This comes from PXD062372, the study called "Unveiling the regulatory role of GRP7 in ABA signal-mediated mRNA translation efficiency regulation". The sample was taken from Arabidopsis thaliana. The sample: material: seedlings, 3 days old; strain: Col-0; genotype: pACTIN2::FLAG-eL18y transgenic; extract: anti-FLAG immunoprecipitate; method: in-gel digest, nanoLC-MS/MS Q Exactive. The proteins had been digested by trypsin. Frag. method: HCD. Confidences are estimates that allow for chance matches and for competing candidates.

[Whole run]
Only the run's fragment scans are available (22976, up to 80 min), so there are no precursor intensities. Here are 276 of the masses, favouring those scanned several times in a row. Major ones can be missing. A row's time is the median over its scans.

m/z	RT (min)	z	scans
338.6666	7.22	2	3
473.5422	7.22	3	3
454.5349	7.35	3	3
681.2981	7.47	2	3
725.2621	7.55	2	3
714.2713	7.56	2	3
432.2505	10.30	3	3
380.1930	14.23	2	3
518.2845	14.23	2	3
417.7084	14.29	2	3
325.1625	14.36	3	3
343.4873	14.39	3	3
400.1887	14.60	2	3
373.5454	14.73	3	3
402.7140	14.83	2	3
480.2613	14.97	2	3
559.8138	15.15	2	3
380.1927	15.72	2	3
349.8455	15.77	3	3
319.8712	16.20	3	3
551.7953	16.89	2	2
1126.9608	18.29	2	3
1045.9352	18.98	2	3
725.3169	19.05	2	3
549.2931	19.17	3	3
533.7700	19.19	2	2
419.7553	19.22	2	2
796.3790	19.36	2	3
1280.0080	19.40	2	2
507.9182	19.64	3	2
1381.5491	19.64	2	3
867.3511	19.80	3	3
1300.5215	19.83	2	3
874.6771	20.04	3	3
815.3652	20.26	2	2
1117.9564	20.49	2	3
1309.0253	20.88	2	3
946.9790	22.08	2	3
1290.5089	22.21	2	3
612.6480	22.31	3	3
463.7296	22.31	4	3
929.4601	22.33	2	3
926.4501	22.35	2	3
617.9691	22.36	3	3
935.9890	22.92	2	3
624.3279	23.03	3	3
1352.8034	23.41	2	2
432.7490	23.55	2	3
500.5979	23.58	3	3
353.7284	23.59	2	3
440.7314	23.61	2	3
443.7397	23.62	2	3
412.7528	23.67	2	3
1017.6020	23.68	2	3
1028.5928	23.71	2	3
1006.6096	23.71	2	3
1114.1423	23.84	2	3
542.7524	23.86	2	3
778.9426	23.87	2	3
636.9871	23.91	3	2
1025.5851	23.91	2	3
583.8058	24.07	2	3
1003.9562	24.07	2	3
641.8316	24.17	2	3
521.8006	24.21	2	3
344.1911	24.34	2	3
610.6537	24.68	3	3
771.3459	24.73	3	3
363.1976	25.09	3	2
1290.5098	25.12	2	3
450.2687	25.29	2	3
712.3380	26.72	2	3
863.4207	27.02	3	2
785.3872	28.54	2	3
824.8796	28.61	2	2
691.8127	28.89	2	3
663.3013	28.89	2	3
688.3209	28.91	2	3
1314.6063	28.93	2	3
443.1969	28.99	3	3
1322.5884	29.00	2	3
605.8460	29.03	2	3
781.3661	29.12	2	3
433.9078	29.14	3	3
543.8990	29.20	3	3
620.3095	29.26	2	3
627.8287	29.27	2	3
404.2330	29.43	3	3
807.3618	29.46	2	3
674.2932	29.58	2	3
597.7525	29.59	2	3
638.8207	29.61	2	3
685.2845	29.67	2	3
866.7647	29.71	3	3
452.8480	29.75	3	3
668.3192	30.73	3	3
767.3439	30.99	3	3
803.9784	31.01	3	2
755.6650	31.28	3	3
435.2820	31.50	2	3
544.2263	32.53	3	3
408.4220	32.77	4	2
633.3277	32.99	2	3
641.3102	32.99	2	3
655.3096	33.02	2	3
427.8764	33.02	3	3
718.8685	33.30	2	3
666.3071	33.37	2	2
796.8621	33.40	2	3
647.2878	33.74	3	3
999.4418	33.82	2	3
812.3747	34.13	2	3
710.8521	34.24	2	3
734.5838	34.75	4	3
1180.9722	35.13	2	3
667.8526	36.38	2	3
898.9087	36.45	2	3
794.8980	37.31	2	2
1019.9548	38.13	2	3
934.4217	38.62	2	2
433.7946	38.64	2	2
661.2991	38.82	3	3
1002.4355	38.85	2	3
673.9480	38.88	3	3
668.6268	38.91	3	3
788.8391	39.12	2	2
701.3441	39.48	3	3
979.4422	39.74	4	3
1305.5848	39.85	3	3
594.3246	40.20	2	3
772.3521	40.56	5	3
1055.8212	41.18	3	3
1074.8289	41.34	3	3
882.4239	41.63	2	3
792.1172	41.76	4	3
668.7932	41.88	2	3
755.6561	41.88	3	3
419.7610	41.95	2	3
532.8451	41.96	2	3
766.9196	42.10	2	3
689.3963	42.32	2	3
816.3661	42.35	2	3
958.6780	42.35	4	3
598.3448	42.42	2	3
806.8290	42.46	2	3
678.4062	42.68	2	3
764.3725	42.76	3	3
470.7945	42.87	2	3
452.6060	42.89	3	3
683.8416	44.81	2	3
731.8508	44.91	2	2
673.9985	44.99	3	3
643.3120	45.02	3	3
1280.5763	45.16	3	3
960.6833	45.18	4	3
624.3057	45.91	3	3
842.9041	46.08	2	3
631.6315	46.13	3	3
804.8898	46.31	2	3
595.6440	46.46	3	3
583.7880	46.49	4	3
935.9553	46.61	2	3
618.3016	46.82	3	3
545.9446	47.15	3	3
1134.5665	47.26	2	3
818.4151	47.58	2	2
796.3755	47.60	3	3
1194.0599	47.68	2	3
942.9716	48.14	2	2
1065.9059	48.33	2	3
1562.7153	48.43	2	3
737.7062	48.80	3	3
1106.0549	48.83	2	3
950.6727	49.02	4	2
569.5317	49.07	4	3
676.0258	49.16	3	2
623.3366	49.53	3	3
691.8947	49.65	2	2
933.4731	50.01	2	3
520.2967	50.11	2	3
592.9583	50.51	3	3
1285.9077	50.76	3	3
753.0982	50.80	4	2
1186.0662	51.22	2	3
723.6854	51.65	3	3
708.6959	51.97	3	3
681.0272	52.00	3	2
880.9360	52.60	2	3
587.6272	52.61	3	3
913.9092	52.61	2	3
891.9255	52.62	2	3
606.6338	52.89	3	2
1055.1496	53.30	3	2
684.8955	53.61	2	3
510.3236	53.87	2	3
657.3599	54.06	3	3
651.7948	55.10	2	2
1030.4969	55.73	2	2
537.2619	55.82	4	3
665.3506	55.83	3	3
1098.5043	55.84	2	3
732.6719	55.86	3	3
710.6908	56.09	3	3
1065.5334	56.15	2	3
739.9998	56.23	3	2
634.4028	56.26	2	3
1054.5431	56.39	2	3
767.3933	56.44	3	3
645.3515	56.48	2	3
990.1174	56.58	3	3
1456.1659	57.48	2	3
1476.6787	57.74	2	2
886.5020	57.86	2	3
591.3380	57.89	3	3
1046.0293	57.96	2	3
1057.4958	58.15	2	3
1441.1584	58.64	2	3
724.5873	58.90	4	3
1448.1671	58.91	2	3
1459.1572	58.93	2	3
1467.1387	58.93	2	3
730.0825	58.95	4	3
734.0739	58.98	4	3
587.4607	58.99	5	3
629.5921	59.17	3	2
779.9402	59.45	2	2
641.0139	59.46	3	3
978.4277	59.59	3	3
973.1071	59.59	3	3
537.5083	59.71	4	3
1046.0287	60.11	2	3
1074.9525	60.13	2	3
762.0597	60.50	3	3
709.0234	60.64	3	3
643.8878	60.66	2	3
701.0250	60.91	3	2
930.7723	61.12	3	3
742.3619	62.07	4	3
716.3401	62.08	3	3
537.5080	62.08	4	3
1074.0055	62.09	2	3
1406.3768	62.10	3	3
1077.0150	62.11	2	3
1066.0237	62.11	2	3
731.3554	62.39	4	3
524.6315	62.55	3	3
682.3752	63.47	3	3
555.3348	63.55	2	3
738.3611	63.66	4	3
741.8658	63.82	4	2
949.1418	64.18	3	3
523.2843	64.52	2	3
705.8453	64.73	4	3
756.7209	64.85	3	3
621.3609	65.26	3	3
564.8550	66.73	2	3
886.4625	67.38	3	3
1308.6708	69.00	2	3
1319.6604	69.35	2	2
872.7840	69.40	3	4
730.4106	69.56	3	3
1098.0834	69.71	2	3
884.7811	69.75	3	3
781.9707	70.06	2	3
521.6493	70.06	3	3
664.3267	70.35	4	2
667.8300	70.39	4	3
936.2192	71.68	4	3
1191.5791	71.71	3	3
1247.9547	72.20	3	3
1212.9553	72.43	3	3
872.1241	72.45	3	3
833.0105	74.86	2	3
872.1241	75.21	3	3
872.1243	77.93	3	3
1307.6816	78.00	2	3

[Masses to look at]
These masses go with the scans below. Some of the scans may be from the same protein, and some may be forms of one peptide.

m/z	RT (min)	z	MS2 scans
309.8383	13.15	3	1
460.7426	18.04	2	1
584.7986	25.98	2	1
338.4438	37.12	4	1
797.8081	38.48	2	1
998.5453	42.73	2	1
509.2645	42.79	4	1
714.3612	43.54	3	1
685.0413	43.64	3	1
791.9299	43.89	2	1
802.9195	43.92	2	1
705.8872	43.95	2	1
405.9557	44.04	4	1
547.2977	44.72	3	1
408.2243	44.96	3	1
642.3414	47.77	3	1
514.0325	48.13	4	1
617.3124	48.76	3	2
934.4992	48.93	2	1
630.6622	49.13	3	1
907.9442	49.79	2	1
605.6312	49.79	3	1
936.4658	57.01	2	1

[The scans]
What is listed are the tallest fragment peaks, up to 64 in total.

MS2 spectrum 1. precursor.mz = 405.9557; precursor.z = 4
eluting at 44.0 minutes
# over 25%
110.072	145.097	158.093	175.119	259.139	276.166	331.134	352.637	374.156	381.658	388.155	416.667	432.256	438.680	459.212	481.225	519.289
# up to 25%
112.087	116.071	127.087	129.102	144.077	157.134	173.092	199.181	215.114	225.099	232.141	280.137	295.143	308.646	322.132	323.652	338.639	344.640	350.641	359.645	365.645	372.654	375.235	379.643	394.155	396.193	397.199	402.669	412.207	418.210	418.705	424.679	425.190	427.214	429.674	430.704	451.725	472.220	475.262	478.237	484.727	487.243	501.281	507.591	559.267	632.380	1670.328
Candidates, best first:
#1 TALSHVDNLISGVTR with a calcium ion in place of two protons (+37.947 Da); the site is not settled (prob. 90%)
Peaks accounted for: 110.072 (imm H), 112.087 (imm R-NH3), 145.097 (a_2), 158.093 (y_1-NH3), 173.092 (b_2), 175.119 (y_1), 225.099 (internal SH), 259.139 (y_2-NH3), 276.166 (y_2), 372.654 (b_7-H2O++), 375.235 (y_3), 381.658 (b_7++), 429.674 (b_8-H2O++), 432.256 (y_4), 438.680 (b_8++), 501.281 (y_5-H2O), 519.289 (y_5)

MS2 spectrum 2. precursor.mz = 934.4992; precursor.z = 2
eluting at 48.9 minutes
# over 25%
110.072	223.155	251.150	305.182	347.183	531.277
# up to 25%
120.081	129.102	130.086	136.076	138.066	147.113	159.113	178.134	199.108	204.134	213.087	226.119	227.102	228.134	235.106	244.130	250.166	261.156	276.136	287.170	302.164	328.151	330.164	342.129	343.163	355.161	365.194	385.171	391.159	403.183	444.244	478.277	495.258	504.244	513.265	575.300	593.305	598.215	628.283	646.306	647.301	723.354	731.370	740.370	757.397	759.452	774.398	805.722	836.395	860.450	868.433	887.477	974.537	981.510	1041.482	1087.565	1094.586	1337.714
Candidates, best first:
#1 HLNLDFQLIKDPETGK (prob. 99%)
Peaks accounted for: 110.072 (imm H), 120.081 (imm F), 129.102 (y_1-H2O), 130.086 (y_1-NH3), 147.113 (y_1), 199.108 (internal PE-CO), 204.134 (y_2), 213.087 (internal DP), 223.155 (a_2), 227.102 (internal PE), 228.134 (internal LN), 244.130 (internal KD), 251.150 (b_2), 276.136 (internal FQ), 287.170 (y_3-H2O), 305.182 (y_3), 328.151 (internal PET), 342.129 (internal DPE), 343.163 (internal NLD), 347.183 (b_3-H2O), 365.194 (b_3), 385.171 (internal PETG), 391.159 (internal DFQ), 444.244 (y_8++), 478.277 (b_4), 504.244 (internal LDFQ), 513.265 (y_5-H2O), 531.277 (y_5), 575.300 (b_5-H2O), 593.305 (b_5), 646.306 (y_6), 723.354 (b_6-NH3), 740.370 (b_6), 774.398 (y_7), 868.433 (b_7), 887.477 (y_8), 981.510 (b_8), 1094.586 (b_9), 1337.714 (b_11)

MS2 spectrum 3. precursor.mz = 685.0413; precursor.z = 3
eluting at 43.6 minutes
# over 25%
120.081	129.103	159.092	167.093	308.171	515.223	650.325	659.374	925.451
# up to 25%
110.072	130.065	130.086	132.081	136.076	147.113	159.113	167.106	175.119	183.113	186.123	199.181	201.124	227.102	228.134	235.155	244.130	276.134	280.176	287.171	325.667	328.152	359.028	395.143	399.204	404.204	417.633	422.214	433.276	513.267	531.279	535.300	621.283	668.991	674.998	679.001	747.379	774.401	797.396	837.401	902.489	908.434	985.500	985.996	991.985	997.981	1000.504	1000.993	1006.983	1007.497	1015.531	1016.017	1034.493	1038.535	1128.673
Candidates, best first:
#1 H[Carbamidomethyl]LNLDFQLIKDPETGKK (prob. 50%)
#2 [Carbamidomethyl]-HLNLDFQLIKDPETGKK (prob. 25%)
The fragments leave the site open.
Fragments explained for the leading candidate: 110.072 (imm H), 120.081 (imm F), 129.103 (y_1-H2O), 130.086 (y_1-NH3), 147.113 (y_1), 167.093 (a_1), 186.123 (internal GK), 227.102 (internal PE), 228.134 (internal LN), 244.130 (internal KD), 276.134 (internal FQ), 280.176 (a_2), 287.171 (internal TGK), 308.171 (b_2), 325.667 (b_5++), 328.152 (internal PET), 399.204 (b_6++), 404.204 (b_3-H2O), 422.214 (b_3), 433.276 (y_4), 513.267 (internal PETGK), 535.300 (b_4), 650.325 (b_5), 659.374 (y_6), 774.401 (y_7), 797.396 (b_6), 902.489 (y_8), 908.434 (b_7-NH3), 925.451 (b_7), 1038.535 (b_8), 1128.673 (y_10)

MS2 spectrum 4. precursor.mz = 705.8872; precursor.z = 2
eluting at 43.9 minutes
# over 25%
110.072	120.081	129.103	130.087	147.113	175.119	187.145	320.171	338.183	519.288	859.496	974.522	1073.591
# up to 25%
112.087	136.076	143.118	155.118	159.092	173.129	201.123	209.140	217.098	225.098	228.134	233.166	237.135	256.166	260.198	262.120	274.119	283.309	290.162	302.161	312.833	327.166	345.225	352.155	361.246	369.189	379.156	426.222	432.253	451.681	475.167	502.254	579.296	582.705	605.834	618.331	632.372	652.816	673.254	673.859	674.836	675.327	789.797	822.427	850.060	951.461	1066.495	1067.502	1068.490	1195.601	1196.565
Compared with scan 1, the neutral mass is about 210.03 Da lighter. Recurring here: that scan's y_1, y_4 and y_5.
Candidates, best first:
#1 LSHVDNLISGVTR (prob. 99%)
Peaks accounted for: 110.072 (imm H), 112.087 (imm R-NH3), 173.129 (a_2), 175.119 (y_1), 201.123 (b_2), 320.171 (b_3-H2O), 338.183 (b_3), 432.253 (y_4), 502.254 (y_5-NH3), 519.288 (y_5), 605.834 (y_11++), 632.372 (y_6), 859.496 (y_8), 974.522 (y_9), 1073.591 (y_10)

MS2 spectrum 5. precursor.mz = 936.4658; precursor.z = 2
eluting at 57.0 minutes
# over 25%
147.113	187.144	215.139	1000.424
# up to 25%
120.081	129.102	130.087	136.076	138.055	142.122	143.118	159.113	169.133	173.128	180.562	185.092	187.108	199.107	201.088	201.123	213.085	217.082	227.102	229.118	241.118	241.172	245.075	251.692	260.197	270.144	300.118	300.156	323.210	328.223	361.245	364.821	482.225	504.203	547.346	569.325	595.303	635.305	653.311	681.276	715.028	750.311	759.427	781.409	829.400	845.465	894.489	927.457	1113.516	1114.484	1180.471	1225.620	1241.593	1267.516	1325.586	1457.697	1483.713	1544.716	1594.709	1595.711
Candidates, best first:
#1 TILSSETMDIPDSVTIK and a sodium ion in place of a proton (+21.982 Da), position not fixed by the fragments (prob. 90%)
Peaks accounted for: 129.102 (y_1-H2O), 130.087 (y_1-NH3), 147.113 (y_1), 159.113 (internal SV-CO), 173.128 (internal LS-CO), 185.092 (internal PD-CO), 187.108 (internal SV), 187.144 (a_2), 201.123 (internal LS), 213.085 (internal PD), 215.139 (b_2), 217.082 (internal SE), 260.197 (y_2), 300.118 (internal PDS), 328.223 (b_3), 361.245 (y_3), 547.346 (y_5), 759.427 (y_7), 829.400 (y_15++), 927.457 (precursor-H2O++), 1000.424 (b_9), 1113.516 (b_10), 1241.593 (y_11), 1325.586 (b_12), 1457.697 (y_13), 1544.716 (y_14), 1594.709 (b_15-H2O), 1595.711 (b_15-H2O iso1)

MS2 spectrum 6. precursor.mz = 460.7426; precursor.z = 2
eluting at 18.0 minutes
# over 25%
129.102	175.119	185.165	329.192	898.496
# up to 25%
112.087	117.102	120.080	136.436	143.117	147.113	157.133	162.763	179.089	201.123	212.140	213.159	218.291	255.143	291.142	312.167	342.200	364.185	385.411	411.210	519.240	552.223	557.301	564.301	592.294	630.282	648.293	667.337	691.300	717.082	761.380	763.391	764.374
Candidates, best first:
#1 VIEVEGPR, carrying a sodium ion in place of a proton (+21.982 Da) at an undetermined site (prob. 90%)
Peaks accounted for: 112.087 (imm R-NH3), 175.119 (y_1), 185.165 (a_2), 213.159 (b_2), 255.143 (y_2-NH3), 312.167 (y_3-NH3), 329.192 (y_3), 364.185 (b_3), 411.210 (y_7++), 557.301 (y_5), 564.301 (a_5), 592.294 (b_5), 691.300 (y_6-NH3)

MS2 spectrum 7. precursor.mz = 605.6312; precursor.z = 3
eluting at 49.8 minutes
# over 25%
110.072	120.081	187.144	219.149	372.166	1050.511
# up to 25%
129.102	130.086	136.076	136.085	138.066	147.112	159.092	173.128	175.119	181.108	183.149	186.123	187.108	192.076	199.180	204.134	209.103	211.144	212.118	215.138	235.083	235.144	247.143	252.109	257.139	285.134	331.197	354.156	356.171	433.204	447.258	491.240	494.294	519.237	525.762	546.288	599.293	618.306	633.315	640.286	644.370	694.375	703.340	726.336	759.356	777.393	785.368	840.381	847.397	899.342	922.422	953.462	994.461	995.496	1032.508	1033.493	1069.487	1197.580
Candidates, best first: no peptide assigned

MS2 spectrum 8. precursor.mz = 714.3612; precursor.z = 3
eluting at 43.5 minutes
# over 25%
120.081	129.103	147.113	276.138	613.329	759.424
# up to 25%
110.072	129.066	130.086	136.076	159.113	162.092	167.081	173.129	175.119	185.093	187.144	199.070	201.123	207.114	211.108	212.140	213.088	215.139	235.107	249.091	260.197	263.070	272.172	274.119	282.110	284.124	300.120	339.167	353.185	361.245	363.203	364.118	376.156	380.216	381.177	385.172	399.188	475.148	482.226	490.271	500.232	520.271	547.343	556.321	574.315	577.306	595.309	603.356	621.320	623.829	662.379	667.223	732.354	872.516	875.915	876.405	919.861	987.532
Compared with scan 5, this peptide measures about 269.14 Da heavier. Shared peaks include that scan's y_1, y_2, y_3, y_5 and y_7.
Candidates, best first:
#1 M[Oxidation]KTILSSETM[Oxidation]DIPDSVTIK (prob. 99%)
Peaks accounted for: 129.103 (y_1-H2O), 130.086 (y_1-NH3), 147.113 (y_1), 212.140 (b_2-CH4SO), 260.197 (y_2), 276.138 (b_2), 282.110 (internal PDS-H2O), 300.120 (internal PDS), 361.245 (y_3), 364.118 (internal TM[Oxidation]D), 376.156 (internal M[Oxidation]DI), 380.216 (y_7++), 399.188 (internal PDSV), 490.271 (b_4), 500.232 (internal PDSVT), 547.343 (y_5), 603.356 (b_5), 662.379 (y_6), 759.424 (y_7), 872.516 (y_8), 987.532 (y_9)

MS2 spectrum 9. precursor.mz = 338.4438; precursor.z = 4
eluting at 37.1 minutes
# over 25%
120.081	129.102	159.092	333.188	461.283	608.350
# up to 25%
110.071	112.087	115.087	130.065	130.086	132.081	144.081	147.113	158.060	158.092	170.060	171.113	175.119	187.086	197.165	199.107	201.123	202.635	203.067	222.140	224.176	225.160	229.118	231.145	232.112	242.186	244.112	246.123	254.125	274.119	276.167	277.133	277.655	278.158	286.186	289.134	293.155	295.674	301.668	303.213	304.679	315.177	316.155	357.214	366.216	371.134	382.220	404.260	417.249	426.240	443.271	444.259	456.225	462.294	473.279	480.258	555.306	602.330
Candidates, best first:
#1 LKIDSWFGTRK (prob. 99%)
Peaks accounted for: 112.087 (imm R-NH3), 120.081 (imm F), 129.102 (y_1-H2O), 130.086 (y_1-NH3), 147.113 (y_1), 159.092 (imm W), 201.123 (internal ID-CO), 202.635 (y_3++), 203.067 (internal DS), 222.140 (y_4-H2O++), 224.176 (b_2-H2O), 225.160 (b_2-NH3), 229.118 (internal ID), 231.145 (y_4++), 242.186 (b_2), 246.123 (internal SW-CO), 274.119 (internal SW), 286.186 (y_2-NH3), 295.674 (y_5-H2O++), 303.213 (y_2), 304.679 (y_5++), 315.177 (internal GTR), 357.214 (internal KID), 404.260 (y_3), 443.271 (y_4-H2O), 444.259 (y_4-NH3), 461.283 (y_4), 608.350 (y_5)

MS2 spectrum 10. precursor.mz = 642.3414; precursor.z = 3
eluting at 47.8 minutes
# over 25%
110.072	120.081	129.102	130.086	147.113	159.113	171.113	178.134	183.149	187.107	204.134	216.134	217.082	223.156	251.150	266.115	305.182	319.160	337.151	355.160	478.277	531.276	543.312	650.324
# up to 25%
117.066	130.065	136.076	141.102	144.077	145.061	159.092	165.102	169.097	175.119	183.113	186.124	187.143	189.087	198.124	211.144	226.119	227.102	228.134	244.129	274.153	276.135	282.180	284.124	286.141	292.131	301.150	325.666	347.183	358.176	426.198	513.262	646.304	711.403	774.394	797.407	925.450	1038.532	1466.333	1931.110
Compared with scan 2, this peptide measures about 57.02 Da heavier. Recurring here: that scan's b_2, b_4, y_1, y_2, y_3, y_5, y_6 and y_7. Moved by the same mass: that scan's b_5 to 650.324, b_7 to 925.450, b_8 to 1038.532.
Candidates, best first:
#1 HLNLD[Carbamidomethyl]FQLIKDPETGK (prob. 90%)
Peaks accounted for: 110.072 (imm H), 120.081 (imm F), 129.102 (y_1-H2O), 130.086 (y_1-NH3), 147.113 (y_1), 186.124 (y_2-H2O), 187.107 (y_2-NH3), 204.134 (y_2), 216.134 (internal KD-CO), 223.156 (a_2), 227.102 (internal PE), 228.134 (internal LN), 244.129 (internal KD), 251.150 (b_2), 276.135 (internal FQ), 286.141 (internal LD[Carbamidomethyl]), 305.182 (y_3), 325.666 (b_5++), 347.183 (b_3-H2O), 478.277 (b_4), 513.262 (y_5-H2O), 531.276 (y_5), 646.304 (y_6), 650.324 (b_5), 774.394 (y_7), 925.450 (b_7), 1038.532 (b_8)

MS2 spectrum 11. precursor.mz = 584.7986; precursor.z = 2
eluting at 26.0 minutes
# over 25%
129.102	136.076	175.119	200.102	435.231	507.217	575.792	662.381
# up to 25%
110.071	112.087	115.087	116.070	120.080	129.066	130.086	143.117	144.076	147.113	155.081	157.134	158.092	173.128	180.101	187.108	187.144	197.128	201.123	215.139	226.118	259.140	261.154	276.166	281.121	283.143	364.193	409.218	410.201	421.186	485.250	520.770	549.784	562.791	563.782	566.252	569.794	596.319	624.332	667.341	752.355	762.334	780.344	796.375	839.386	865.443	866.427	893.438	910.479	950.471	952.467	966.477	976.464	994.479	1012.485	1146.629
Candidates, best first:
#1 AGALGDSVSITR plus a sodium ion in place of a proton (+21.982 Da), site not determined (prob. 90%)
Peaks accounted for: 112.087 (imm R-NH3), 129.066 (b_2), 158.092 (y_1-NH3), 173.128 (internal SI-CO), 175.119 (y_1), 187.108 (internal SV), 187.144 (internal IT-CO), 197.128 (internal IT-H2O), 200.102 (b_3), 201.123 (internal SI), 215.139 (internal IT), 259.140 (y_2-NH3), 276.166 (y_2), 485.250 (y_9++), 507.217 (b_6), 520.770 (y_10++), 575.792 (precursor-H2O++), 662.381 (y_6), 752.355 (a_9), 762.334 (b_9-H2O), 780.344 (b_9), 839.386 (y_8-NH3), 865.443 (a_10), 893.438 (b_10), 952.467 (y_9-NH3), 976.464 (b_11-H2O), 994.479 (b_11)

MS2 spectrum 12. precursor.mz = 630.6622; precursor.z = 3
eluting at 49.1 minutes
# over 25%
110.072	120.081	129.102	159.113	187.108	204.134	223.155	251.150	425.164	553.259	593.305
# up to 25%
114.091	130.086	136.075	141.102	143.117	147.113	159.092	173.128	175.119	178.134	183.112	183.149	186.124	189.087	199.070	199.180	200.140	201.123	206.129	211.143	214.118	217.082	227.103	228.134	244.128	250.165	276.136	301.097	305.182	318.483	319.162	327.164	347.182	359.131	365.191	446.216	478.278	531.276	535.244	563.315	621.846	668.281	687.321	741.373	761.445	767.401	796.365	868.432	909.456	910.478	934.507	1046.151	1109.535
Relative to scan 2, this peptide measures about 21.98 Da heavier. Shared peaks include that scan's b_2, b_3, b_4, b_5, b_7, y_1, y_2 and y_3. Shifted by that mass: scan 2's y_5 to 553.259, y_6 to 668.281, y_8 to 909.456.
Candidates, best first:
#1 HLNLDFQLIKDPETGK, carrying a sodium ion in place of a proton (+21.982 Da) at an undetermined site (prob. 90%)
Peaks accounted for: 110.072 (imm H), 120.081 (imm F), 129.102 (y_1-H2O), 130.086 (y_1-NH3), 147.113 (y_1), 186.124 (y_2-H2O), 187.108 (y_2-NH3), 200.140 (internal LN-CO), 204.134 (y_2), 223.155 (a_2), 228.134 (internal LN), 244.128 (internal KD), 251.150 (b_2), 276.136 (internal FQ), 305.182 (y_3), 347.182 (b_3-H2O), 365.191 (b_3), 478.278 (b_4), 535.244 (y_5-H2O), 553.259 (y_5), 593.305 (b_5), 668.281 (y_6), 868.432 (b_7), 909.456 (y_8)

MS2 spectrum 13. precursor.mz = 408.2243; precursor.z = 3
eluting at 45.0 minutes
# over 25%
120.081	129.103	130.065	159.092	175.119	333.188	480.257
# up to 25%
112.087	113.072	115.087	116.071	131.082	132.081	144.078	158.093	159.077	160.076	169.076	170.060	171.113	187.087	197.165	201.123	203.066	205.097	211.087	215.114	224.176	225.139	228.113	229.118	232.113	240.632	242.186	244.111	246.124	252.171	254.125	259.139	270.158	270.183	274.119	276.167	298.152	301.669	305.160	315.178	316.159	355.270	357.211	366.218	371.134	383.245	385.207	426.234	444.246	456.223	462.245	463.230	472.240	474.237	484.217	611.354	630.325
Against scan 9, the neutral mass is about 128.10 Da lighter. The peaks in common include scan 9's b_2. Shifted by that mass, divided by the ion's charge: scan 9's y_2 to 175.119 (y_1 here), y_3 to 276.167 (y_2 here), y_4 to 333.188 (y_3 here), y_5 to 480.257 (y_4 here), y_5++ to 240.632 (y_4++ here).
Candidates, best first:
#1 LKIDSWFGTR (prob. 98%)
Peaks accounted for: 112.087 (imm R-NH3), 120.081 (imm F), 131.082 (internal GT-CO), 158.093 (y_1-NH3), 159.077 (internal GT), 159.092 (imm W), 175.119 (y_1), 201.123 (internal ID-CO), 203.066 (internal DS), 205.097 (internal FG), 224.176 (b_2-H2O), 229.118 (internal ID), 240.632 (y_4++), 242.186 (b_2), 246.124 (internal SW-CO), 259.139 (y_2-NH3), 274.119 (internal SW), 276.167 (y_2), 315.178 (y_3-H2O), 316.159 (y_3-NH3), 333.188 (y_3), 355.270 (b_3), 357.211 (internal KID), 444.246 (internal KIDS), 462.245 (y_4-H2O), 463.230 (y_4-NH3), 480.257 (y_4)

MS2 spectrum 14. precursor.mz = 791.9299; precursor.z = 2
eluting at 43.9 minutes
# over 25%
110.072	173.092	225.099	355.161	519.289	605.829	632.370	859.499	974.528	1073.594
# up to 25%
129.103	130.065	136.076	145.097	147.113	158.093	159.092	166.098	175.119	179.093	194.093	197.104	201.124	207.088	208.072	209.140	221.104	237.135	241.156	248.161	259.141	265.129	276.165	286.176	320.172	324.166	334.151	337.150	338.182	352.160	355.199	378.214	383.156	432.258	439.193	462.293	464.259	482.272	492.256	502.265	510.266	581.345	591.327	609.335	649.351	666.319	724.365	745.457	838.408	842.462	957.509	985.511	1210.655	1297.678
Relative to scan 1, this peptide measures about 37.95 Da lighter. Shared peaks include scan 1's b_2, y_1, y_2, y_4 and y_5.
Candidates, best first:
#1 TALSHVDNLISGVTR (prob. 99%)
Peaks accounted for: 110.072 (imm H), 145.097 (a_2), 158.093 (y_1-NH3), 173.092 (b_2), 175.119 (y_1), 197.104 (internal SH-CO), 201.124 (internal LS), 207.088 (internal SH-H2O), 209.140 (internal HV-CO), 225.099 (internal SH), 237.135 (internal HV), 259.141 (y_2-NH3), 276.165 (y_2), 286.176 (b_3), 320.172 (internal LSH-H2O), 324.166 (internal SHV), 338.182 (internal LSH), 352.160 (internal HVD), 355.199 (b_4-H2O), 432.258 (y_4), 439.193 (internal SHVD), 482.272 (a_5), 492.256 (b_5-H2O), 502.265 (y_5-NH3), 510.266 (b_5), 519.289 (y_5), 581.345 (a_6), 591.327 (b_6-H2O), 605.829 (y_11++), 609.335 (b_6), 632.370 (y_6), 649.351 (y_12++), 724.365 (b_7), 745.457 (y_7), 838.408 (b_8), 859.499 (y_8), 957.509 (y_9-NH3), 974.528 (y_9), 1073.594 (y_10), 1210.655 (y_11), 1297.678 (y_12)

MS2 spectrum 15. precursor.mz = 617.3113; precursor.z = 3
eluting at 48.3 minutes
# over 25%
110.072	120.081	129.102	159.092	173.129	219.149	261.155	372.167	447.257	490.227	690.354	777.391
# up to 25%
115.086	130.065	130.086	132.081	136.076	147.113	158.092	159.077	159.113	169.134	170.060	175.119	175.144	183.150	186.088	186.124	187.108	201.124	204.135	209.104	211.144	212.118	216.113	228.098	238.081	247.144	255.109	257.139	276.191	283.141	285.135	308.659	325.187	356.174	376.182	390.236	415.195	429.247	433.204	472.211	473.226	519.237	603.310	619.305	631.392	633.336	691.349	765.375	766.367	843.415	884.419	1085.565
Candidates, best first:
#1 FVYAHFPINASIGGD[Carbamidomethyl]GK (prob. 75%)
Peaks accounted for: 110.072 (imm H), 120.081 (imm F), 129.102 (y_1-H2O), 130.086 (y_1-NH3), 136.076 (imm Y), 147.113 (y_1), 158.092 (internal NA-CO), 159.077 (internal AS), 173.129 (internal SI-CO), 183.150 (internal PI-CO), 186.088 (internal NA), 186.124 (y_2-H2O), 187.108 (y_2-NH3), 201.124 (internal SI), 204.135 (y_2), 209.104 (internal AH), 211.144 (internal PI), 219.149 (a_2), 247.144 (b_2), 257.139 (internal HF-CO), 285.135 (internal HF), 325.187 (internal PIN), 356.174 (internal AHF), 372.167 (internal YAH), 376.182 (y_3), 415.195 (y_4-H2O), 433.204 (y_4), 472.211 (y_5-H2O), 490.227 (y_5), 519.237 (internal YAHF), 603.310 (y_6), 765.375 (b_6), 843.415 (b_16-H2O++), 1085.565 (y_11)

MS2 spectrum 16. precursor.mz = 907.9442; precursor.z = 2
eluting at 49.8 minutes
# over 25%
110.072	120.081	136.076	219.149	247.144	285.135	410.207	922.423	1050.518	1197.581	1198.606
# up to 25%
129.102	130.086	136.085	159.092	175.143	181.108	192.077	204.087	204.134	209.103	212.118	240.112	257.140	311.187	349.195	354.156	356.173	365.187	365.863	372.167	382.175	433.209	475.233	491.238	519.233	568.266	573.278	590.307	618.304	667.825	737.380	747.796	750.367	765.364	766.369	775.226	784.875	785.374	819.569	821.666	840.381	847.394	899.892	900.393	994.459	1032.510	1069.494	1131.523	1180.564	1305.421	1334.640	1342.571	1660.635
Candidates, best first:
#1 FVYAHFPINASIGGDGK with a sodium ion in place of a proton (+21.982 Da); the site is not settled (prob. 90%)
Peaks accounted for: 110.072 (imm H), 120.081 (imm F), 129.102 (y_1-H2O), 130.086 (y_1-NH3), 136.076 (imm Y), 181.108 (internal AH-CO), 204.134 (y_2), 209.103 (internal AH), 219.149 (a_2), 247.144 (b_2), 257.140 (internal HF-CO), 285.135 (internal HF), 356.173 (internal AHF), 372.167 (internal YAH), 410.207 (b_3), 519.233 (internal YAHF), 568.266 (y_6), 590.307 (a_5), 618.304 (b_5), 667.825 (y_13++), 737.380 (a_6), 765.364 (b_6), 784.875 (y_15++), 785.374 (y_15++ iso1), 840.381 (y_9), 1032.510 (y_11-H2O), 1050.518 (y_11), 1180.564 (y_12-NH3), 1197.581 (y_12), 1334.640 (y_13)

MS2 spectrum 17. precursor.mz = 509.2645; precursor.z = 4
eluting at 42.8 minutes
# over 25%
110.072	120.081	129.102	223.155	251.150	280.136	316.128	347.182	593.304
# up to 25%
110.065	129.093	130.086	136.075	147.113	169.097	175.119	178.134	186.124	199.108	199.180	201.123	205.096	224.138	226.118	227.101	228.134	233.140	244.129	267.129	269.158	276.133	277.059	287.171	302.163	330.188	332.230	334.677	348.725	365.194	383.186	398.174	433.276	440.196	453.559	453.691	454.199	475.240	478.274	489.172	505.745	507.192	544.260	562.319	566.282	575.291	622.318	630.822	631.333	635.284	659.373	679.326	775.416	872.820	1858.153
Compared with scan 10, this peptide measures about 109.03 Da heavier. The peaks in common include that scan's b_2, b_4 and y_1.
Candidates, best first:
#1 HLNLDFQLIKDPETGKK and a calcium ion in place of two protons (+37.947 Da), position not fixed by the fragments (prob. 90%)
Peaks accounted for: 110.072 (imm H), 120.081 (imm F), 129.102 (y_1-H2O), 130.086 (y_1-NH3), 147.113 (y_1), 186.124 (internal GK), 199.108 (internal PE-CO), 223.155 (a_2), 227.101 (internal PE), 228.134 (internal LN), 233.140 (b_2-H2O), 244.129 (internal KD), 251.150 (b_2), 276.133 (internal FQ), 287.171 (internal TGK), 316.128 (b_5++), 330.188 (y_6++), 332.230 (y_3), 347.182 (b_3-H2O), 365.194 (b_3), 433.276 (y_4), 453.691 (b_7++), 478.274 (b_4), 562.319 (y_5), 622.318 (b_10-NH3++), 630.822 (b_10++), 659.373 (y_6), 679.326 (b_11-H2O++)

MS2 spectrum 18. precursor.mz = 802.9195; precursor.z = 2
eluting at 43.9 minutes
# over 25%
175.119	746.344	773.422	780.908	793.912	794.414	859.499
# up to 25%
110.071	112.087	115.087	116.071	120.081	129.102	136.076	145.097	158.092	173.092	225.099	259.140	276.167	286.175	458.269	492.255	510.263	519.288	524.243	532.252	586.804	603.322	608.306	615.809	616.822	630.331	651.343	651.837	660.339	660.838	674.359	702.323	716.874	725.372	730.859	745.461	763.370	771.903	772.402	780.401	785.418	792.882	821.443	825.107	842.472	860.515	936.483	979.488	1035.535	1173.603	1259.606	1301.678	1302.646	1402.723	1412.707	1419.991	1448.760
Compared with scan 14, this peptide measures about 21.98 Da heavier. Shared peaks include that scan's b_2, b_3, b_5, y_1, y_2, y_5, y_7 and y_8. Shifted by that mass, divided by the ion's charge: that scan's b_7 to 746.344, y_11++ to 616.822, y_12++ to 660.339.
Candidates, best first:
#1 TALSHVDNLISGVTR with a sodium ion in place of a proton (+21.982 Da) (unlocalised) (prob. 90%)
Peaks accounted for: 110.071 (imm H), 112.087 (imm R-NH3), 145.097 (a_2), 158.092 (y_1-NH3), 173.092 (b_2), 175.119 (y_1), 225.099 (internal SH), 259.140 (y_2-NH3), 276.167 (y_2), 286.175 (b_3), 492.255 (b_5-H2O), 510.263 (b_5), 519.288 (y_5), 608.306 (y_11-NH3++), 615.809 (b_12++), 616.822 (y_11++), 660.339 (y_12++), 660.838 (y_12++ iso1), 716.874 (y_13++), 745.461 (y_7), 746.344 (b_7), 793.912 (precursor-H2O++), 794.414 (precursor-NH3++), 842.472 (y_8-NH3), 859.499 (y_8), 979.488 (y_9-NH3), 1302.646 (y_12-NH3), 1412.707 (b_14-H2O)

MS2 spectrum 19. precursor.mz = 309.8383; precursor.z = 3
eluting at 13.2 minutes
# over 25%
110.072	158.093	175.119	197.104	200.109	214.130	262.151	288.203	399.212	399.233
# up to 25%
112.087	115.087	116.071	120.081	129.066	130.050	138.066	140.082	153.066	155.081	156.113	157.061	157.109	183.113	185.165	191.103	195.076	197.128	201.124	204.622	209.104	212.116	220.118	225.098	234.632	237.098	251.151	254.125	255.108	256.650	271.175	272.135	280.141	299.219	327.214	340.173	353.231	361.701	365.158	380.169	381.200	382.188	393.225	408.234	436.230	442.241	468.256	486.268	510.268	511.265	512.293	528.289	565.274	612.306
Candidates, best first:
#1 GRLDSE[Dehydrated]LR (prob. 45%)
#2 GRLDS[Dehydrated]ELR (prob. 40%)
The fragments leave the site open.
Fragments explained for the leading candidate: 112.087 (imm R-NH3), 157.109 (y_1-H2O), 158.093 (y_1-NH3), 175.119 (y_1), 197.104 (b_2-NH3), 214.130 (b_2), 234.632 (y_4-H2O++), 271.175 (y_2-NH3), 288.203 (y_2), 299.219 (a_3), 327.214 (b_3), 399.233 (y_3), 442.241 (b_4), 468.256 (y_4-H2O), 486.268 (y_4), 511.265 (b_5-H2O)

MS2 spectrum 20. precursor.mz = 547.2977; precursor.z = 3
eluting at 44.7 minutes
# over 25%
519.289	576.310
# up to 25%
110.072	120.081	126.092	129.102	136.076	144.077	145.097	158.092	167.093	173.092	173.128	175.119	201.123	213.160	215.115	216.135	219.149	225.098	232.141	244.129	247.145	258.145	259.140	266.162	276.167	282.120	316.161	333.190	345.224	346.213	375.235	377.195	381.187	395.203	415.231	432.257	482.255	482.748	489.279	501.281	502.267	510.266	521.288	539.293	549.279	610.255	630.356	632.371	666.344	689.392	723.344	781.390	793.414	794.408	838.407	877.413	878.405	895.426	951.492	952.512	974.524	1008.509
Compared with scan 14, this peptide measures about 57.03 Da heavier. The peaks in common include scan 14's b_2, y_1, y_2, y_4, y_5, y_6 and y_9. Moved by the same mass: that scan's b_7 to 781.390, b_8 to 895.426.
Candidates, best first:
#1 TALSH[Carbamidomethyl]VDNLISGVTR (prob. 65%)
Peaks accounted for: 110.072 (imm H), 145.097 (a_2), 158.092 (y_1-NH3), 173.092 (b_2), 173.128 (internal LS-CO), 175.119 (y_1), 201.123 (internal LS), 244.129 (internal SGV), 258.145 (internal ISG), 259.140 (y_2-NH3), 276.167 (y_2), 282.120 (internal SH[Carbamidomethyl]), 375.235 (y_3), 377.195 (internal LSH[Carbamidomethyl]-H2O), 381.187 (internal SH[Carbamidomethyl]V), 395.203 (internal LSH[Carbamidomethyl]), 415.231 (y_4-NH3), 432.257 (y_4), 501.281 (y_5-H2O), 502.267 (y_5-NH3), 519.289 (y_5), 549.279 (b_5-H2O), 632.371 (y_6), 781.390 (b_7), 877.413 (b_8-H2O), 878.405 (b_8-NH3), 895.426 (b_8), 974.524 (y_9), 1008.509 (b_9)

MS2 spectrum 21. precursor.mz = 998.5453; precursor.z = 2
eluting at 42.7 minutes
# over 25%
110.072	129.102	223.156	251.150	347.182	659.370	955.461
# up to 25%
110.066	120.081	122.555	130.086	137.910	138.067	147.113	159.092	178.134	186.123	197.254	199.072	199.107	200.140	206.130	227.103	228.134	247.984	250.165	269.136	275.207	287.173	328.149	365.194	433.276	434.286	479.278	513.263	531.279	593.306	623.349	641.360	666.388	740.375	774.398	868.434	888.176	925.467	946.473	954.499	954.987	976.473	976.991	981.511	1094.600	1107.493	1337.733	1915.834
Against scan 17, the neutral mass is about 37.95 Da lighter. Recurring here: scan 17's b_2, b_3, y_1, y_4 and y_6.
Candidates, best first:
#1 HLNLDFQLIKDPETGKK (prob. 99%)
Peaks accounted for: 110.072 (imm H), 120.081 (imm F), 129.102 (y_1-H2O), 130.086 (y_1-NH3), 147.113 (y_1), 186.123 (internal GK), 199.107 (internal PE-CO), 200.140 (internal LN-CO), 223.156 (a_2), 227.103 (internal PE), 228.134 (internal LN), 251.150 (b_2), 275.207 (y_2), 287.173 (internal TGK), 328.149 (internal PET), 347.182 (b_3-H2O), 365.194 (b_3), 433.276 (y_4), 513.263 (internal PETGK), 593.306 (b_5), 641.360 (y_6-H2O), 659.370 (y_6), 740.375 (b_6), 774.398 (y_7), 868.434 (b_7), 981.511 (b_8), 1094.600 (b_9), 1337.733 (b_11)

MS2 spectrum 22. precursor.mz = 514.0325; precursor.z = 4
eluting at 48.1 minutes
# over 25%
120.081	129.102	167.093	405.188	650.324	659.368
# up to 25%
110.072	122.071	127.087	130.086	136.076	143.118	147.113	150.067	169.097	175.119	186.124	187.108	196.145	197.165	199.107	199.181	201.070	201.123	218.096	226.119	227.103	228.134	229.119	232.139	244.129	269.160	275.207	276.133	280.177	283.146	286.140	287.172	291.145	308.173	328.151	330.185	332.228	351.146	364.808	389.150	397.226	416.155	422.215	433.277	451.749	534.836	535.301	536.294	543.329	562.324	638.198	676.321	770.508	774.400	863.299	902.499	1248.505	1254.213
Against scan 21, this peptide measures about 57.02 Da heavier. The peaks in common include that scan's y_1, y_2, y_4, y_6 and y_7. Shifted by that mass: that scan's b_2 to 308.173, b_3 to 422.215, b_5 to 650.324.
Candidates, best first:
#1 [Carbamidomethyl]-HLNLDFQLIKDPETGKK (prob. 60%)
#2 H[Carbamidomethyl]LNLDFQLIKDPETGKK (prob. 15%)
The fragments leave the site open.
Fragments explained for the leading candidate: 110.072 (imm H), 120.081 (imm F), 129.102 (y_1-H2O), 130.086 (y_1-NH3), 147.113 (y_1), 167.093 (a_1), 186.124 (internal GK), 199.107 (internal PE-CO), 201.123 (internal LD-CO), 227.103 (internal PE), 228.134 (internal LN), 229.119 (internal LD), 244.129 (internal KD), 269.160 (internal TGK-H2O), 275.207 (y_2), 276.133 (internal FQ), 280.177 (a_2), 287.172 (internal TGK), 308.173 (b_2), 328.151 (internal PET), 330.185 (y_6++), 332.228 (y_3), 405.188 (b_3-NH3), 422.215 (b_3), 433.277 (y_4), 451.749 (y_8++), 535.301 (b_4), 562.324 (y_5), 650.324 (b_5), 659.368 (y_6), 774.400 (y_7), 902.499 (y_8)

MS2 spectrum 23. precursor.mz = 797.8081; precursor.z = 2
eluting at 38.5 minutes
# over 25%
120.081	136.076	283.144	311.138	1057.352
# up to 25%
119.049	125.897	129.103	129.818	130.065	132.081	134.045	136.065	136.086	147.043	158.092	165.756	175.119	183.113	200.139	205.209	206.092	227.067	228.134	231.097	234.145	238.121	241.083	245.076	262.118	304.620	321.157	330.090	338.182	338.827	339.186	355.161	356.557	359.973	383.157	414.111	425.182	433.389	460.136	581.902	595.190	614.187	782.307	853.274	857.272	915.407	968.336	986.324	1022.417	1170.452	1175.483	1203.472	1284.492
Candidates, best first:
#1 YFNIAENEAEEED + a sodium ion in place of a proton (+21.982 Da) (site open) (prob. 90%)
Peaks accounted for: 120.081 (imm F), 134.045 (y_1), 136.076 (imm Y), 200.139 (internal NI-CO), 228.134 (internal NI), 245.076 (y_2-H2O), 262.118 (internal FN), 283.144 (a_2), 311.138 (b_2), 414.111 (y_3), 425.182 (b_3), 614.187 (y_5), 857.272 (y_7), 986.324 (y_8), 1057.352 (y_9), 1170.452 (y_10), 1284.492 (y_11)

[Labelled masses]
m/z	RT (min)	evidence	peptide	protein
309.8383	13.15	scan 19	GRLDSE[Dehydrated]LR (site uncertain)	KRT5 of Homo sapiens (or a close relative), a contaminant
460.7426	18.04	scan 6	VIEVEGPR with a sodium ion in place of a proton (+21.982 Da); the site is not settled	RPL9B (or a close relative)
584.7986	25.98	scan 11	AGALGDSVSITR plus a sodium ion in place of a proton (+21.982 Da), site not determined	RPL22C
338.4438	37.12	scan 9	LKIDSWFGTRK	RPL9B
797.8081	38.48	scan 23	YFNIAENEAEEED plus a sodium ion in place of a proton (+21.982 Da), site not determined	RPL22C
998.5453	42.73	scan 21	HLNLDFQLIKDPETGKK	RPL9B
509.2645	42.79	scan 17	HLNLDFQLIKDPETGKK + a calcium ion in place of two protons (+37.947 Da) (site open)	RPL9B
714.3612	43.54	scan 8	M[Oxidation]KTILSSETM[Oxidation]DIPDSVTIK	RPL9B
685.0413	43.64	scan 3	H[Carbamidomethyl]LNLDFQLIKDPETGKK (only a guess)	RPL9B, if the peptide is right
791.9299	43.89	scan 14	TALSHVDNLISGVTR	RPL9B
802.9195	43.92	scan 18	TALSHVDNLISGVTR with a sodium ion in place of a proton (+21.982 Da); the site is not settled	RPL9B
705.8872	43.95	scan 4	LSHVDNLISGVTR	RPL9B
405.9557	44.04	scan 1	TALSHVDNLISGVTR + a calcium ion in place of two protons (+37.947 Da) (site open)	RPL9B
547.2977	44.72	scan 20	TALSH[Carbamidomethyl]VDNLISGVTR (uncertain)	RPL9B, if the peptide is right
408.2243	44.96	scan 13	LKIDSWFGTR	RPL9B
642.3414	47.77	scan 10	HLNLD[Carbamidomethyl]FQLIKDPETGK	RPL9B
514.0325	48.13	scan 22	[Carbamidomethyl]-HLNLDFQLIKDPETGKK (uncertain)	RPL9B, if the peptide is right
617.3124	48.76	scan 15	FVYAHFPINASIGGD[Carbamidomethyl]GK (uncertain)	RPL9B, if the peptide is right
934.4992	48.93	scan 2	HLNLDFQLIKDPETGK	RPL9B
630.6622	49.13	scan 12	HLNLDFQLIKDPETGK + a sodium ion in place of a proton (+21.982 Da) (site open)	RPL9B
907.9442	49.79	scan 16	FVYAHFPINASIGGDGK with a sodium ion in place of a proton (+21.982 Da); the site is not settled	RPL9B
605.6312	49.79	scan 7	unknown	-
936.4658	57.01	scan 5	TILSSETMDIPDSVTIK with a sodium ion in place of a proton (+21.982 Da); the site is not settled	RPL9B

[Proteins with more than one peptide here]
- Scans 1, 2, 4, 5, 6, 8, 9, 10, 12, 13, 14, 16, 17, 18 and 21: 10 peptides of Large ribosomal subunit protein uL6z/uL6y (RPL9B, P49209). These scans cover residues 1-19, 24-31, 40-56, 58-68, 75-89 and 97-113 of its 194 residues. 1 of the peptides could also come from a close relative. Scans 3, 15, 20 and 22 may belong here too.
- Scans 11 and 23: 2 peptides of Large ribosomal subunit protein eL22y (RPL22C, Q9FE58). These scans cover residues 50-61 and 112-124 of its 124 residues.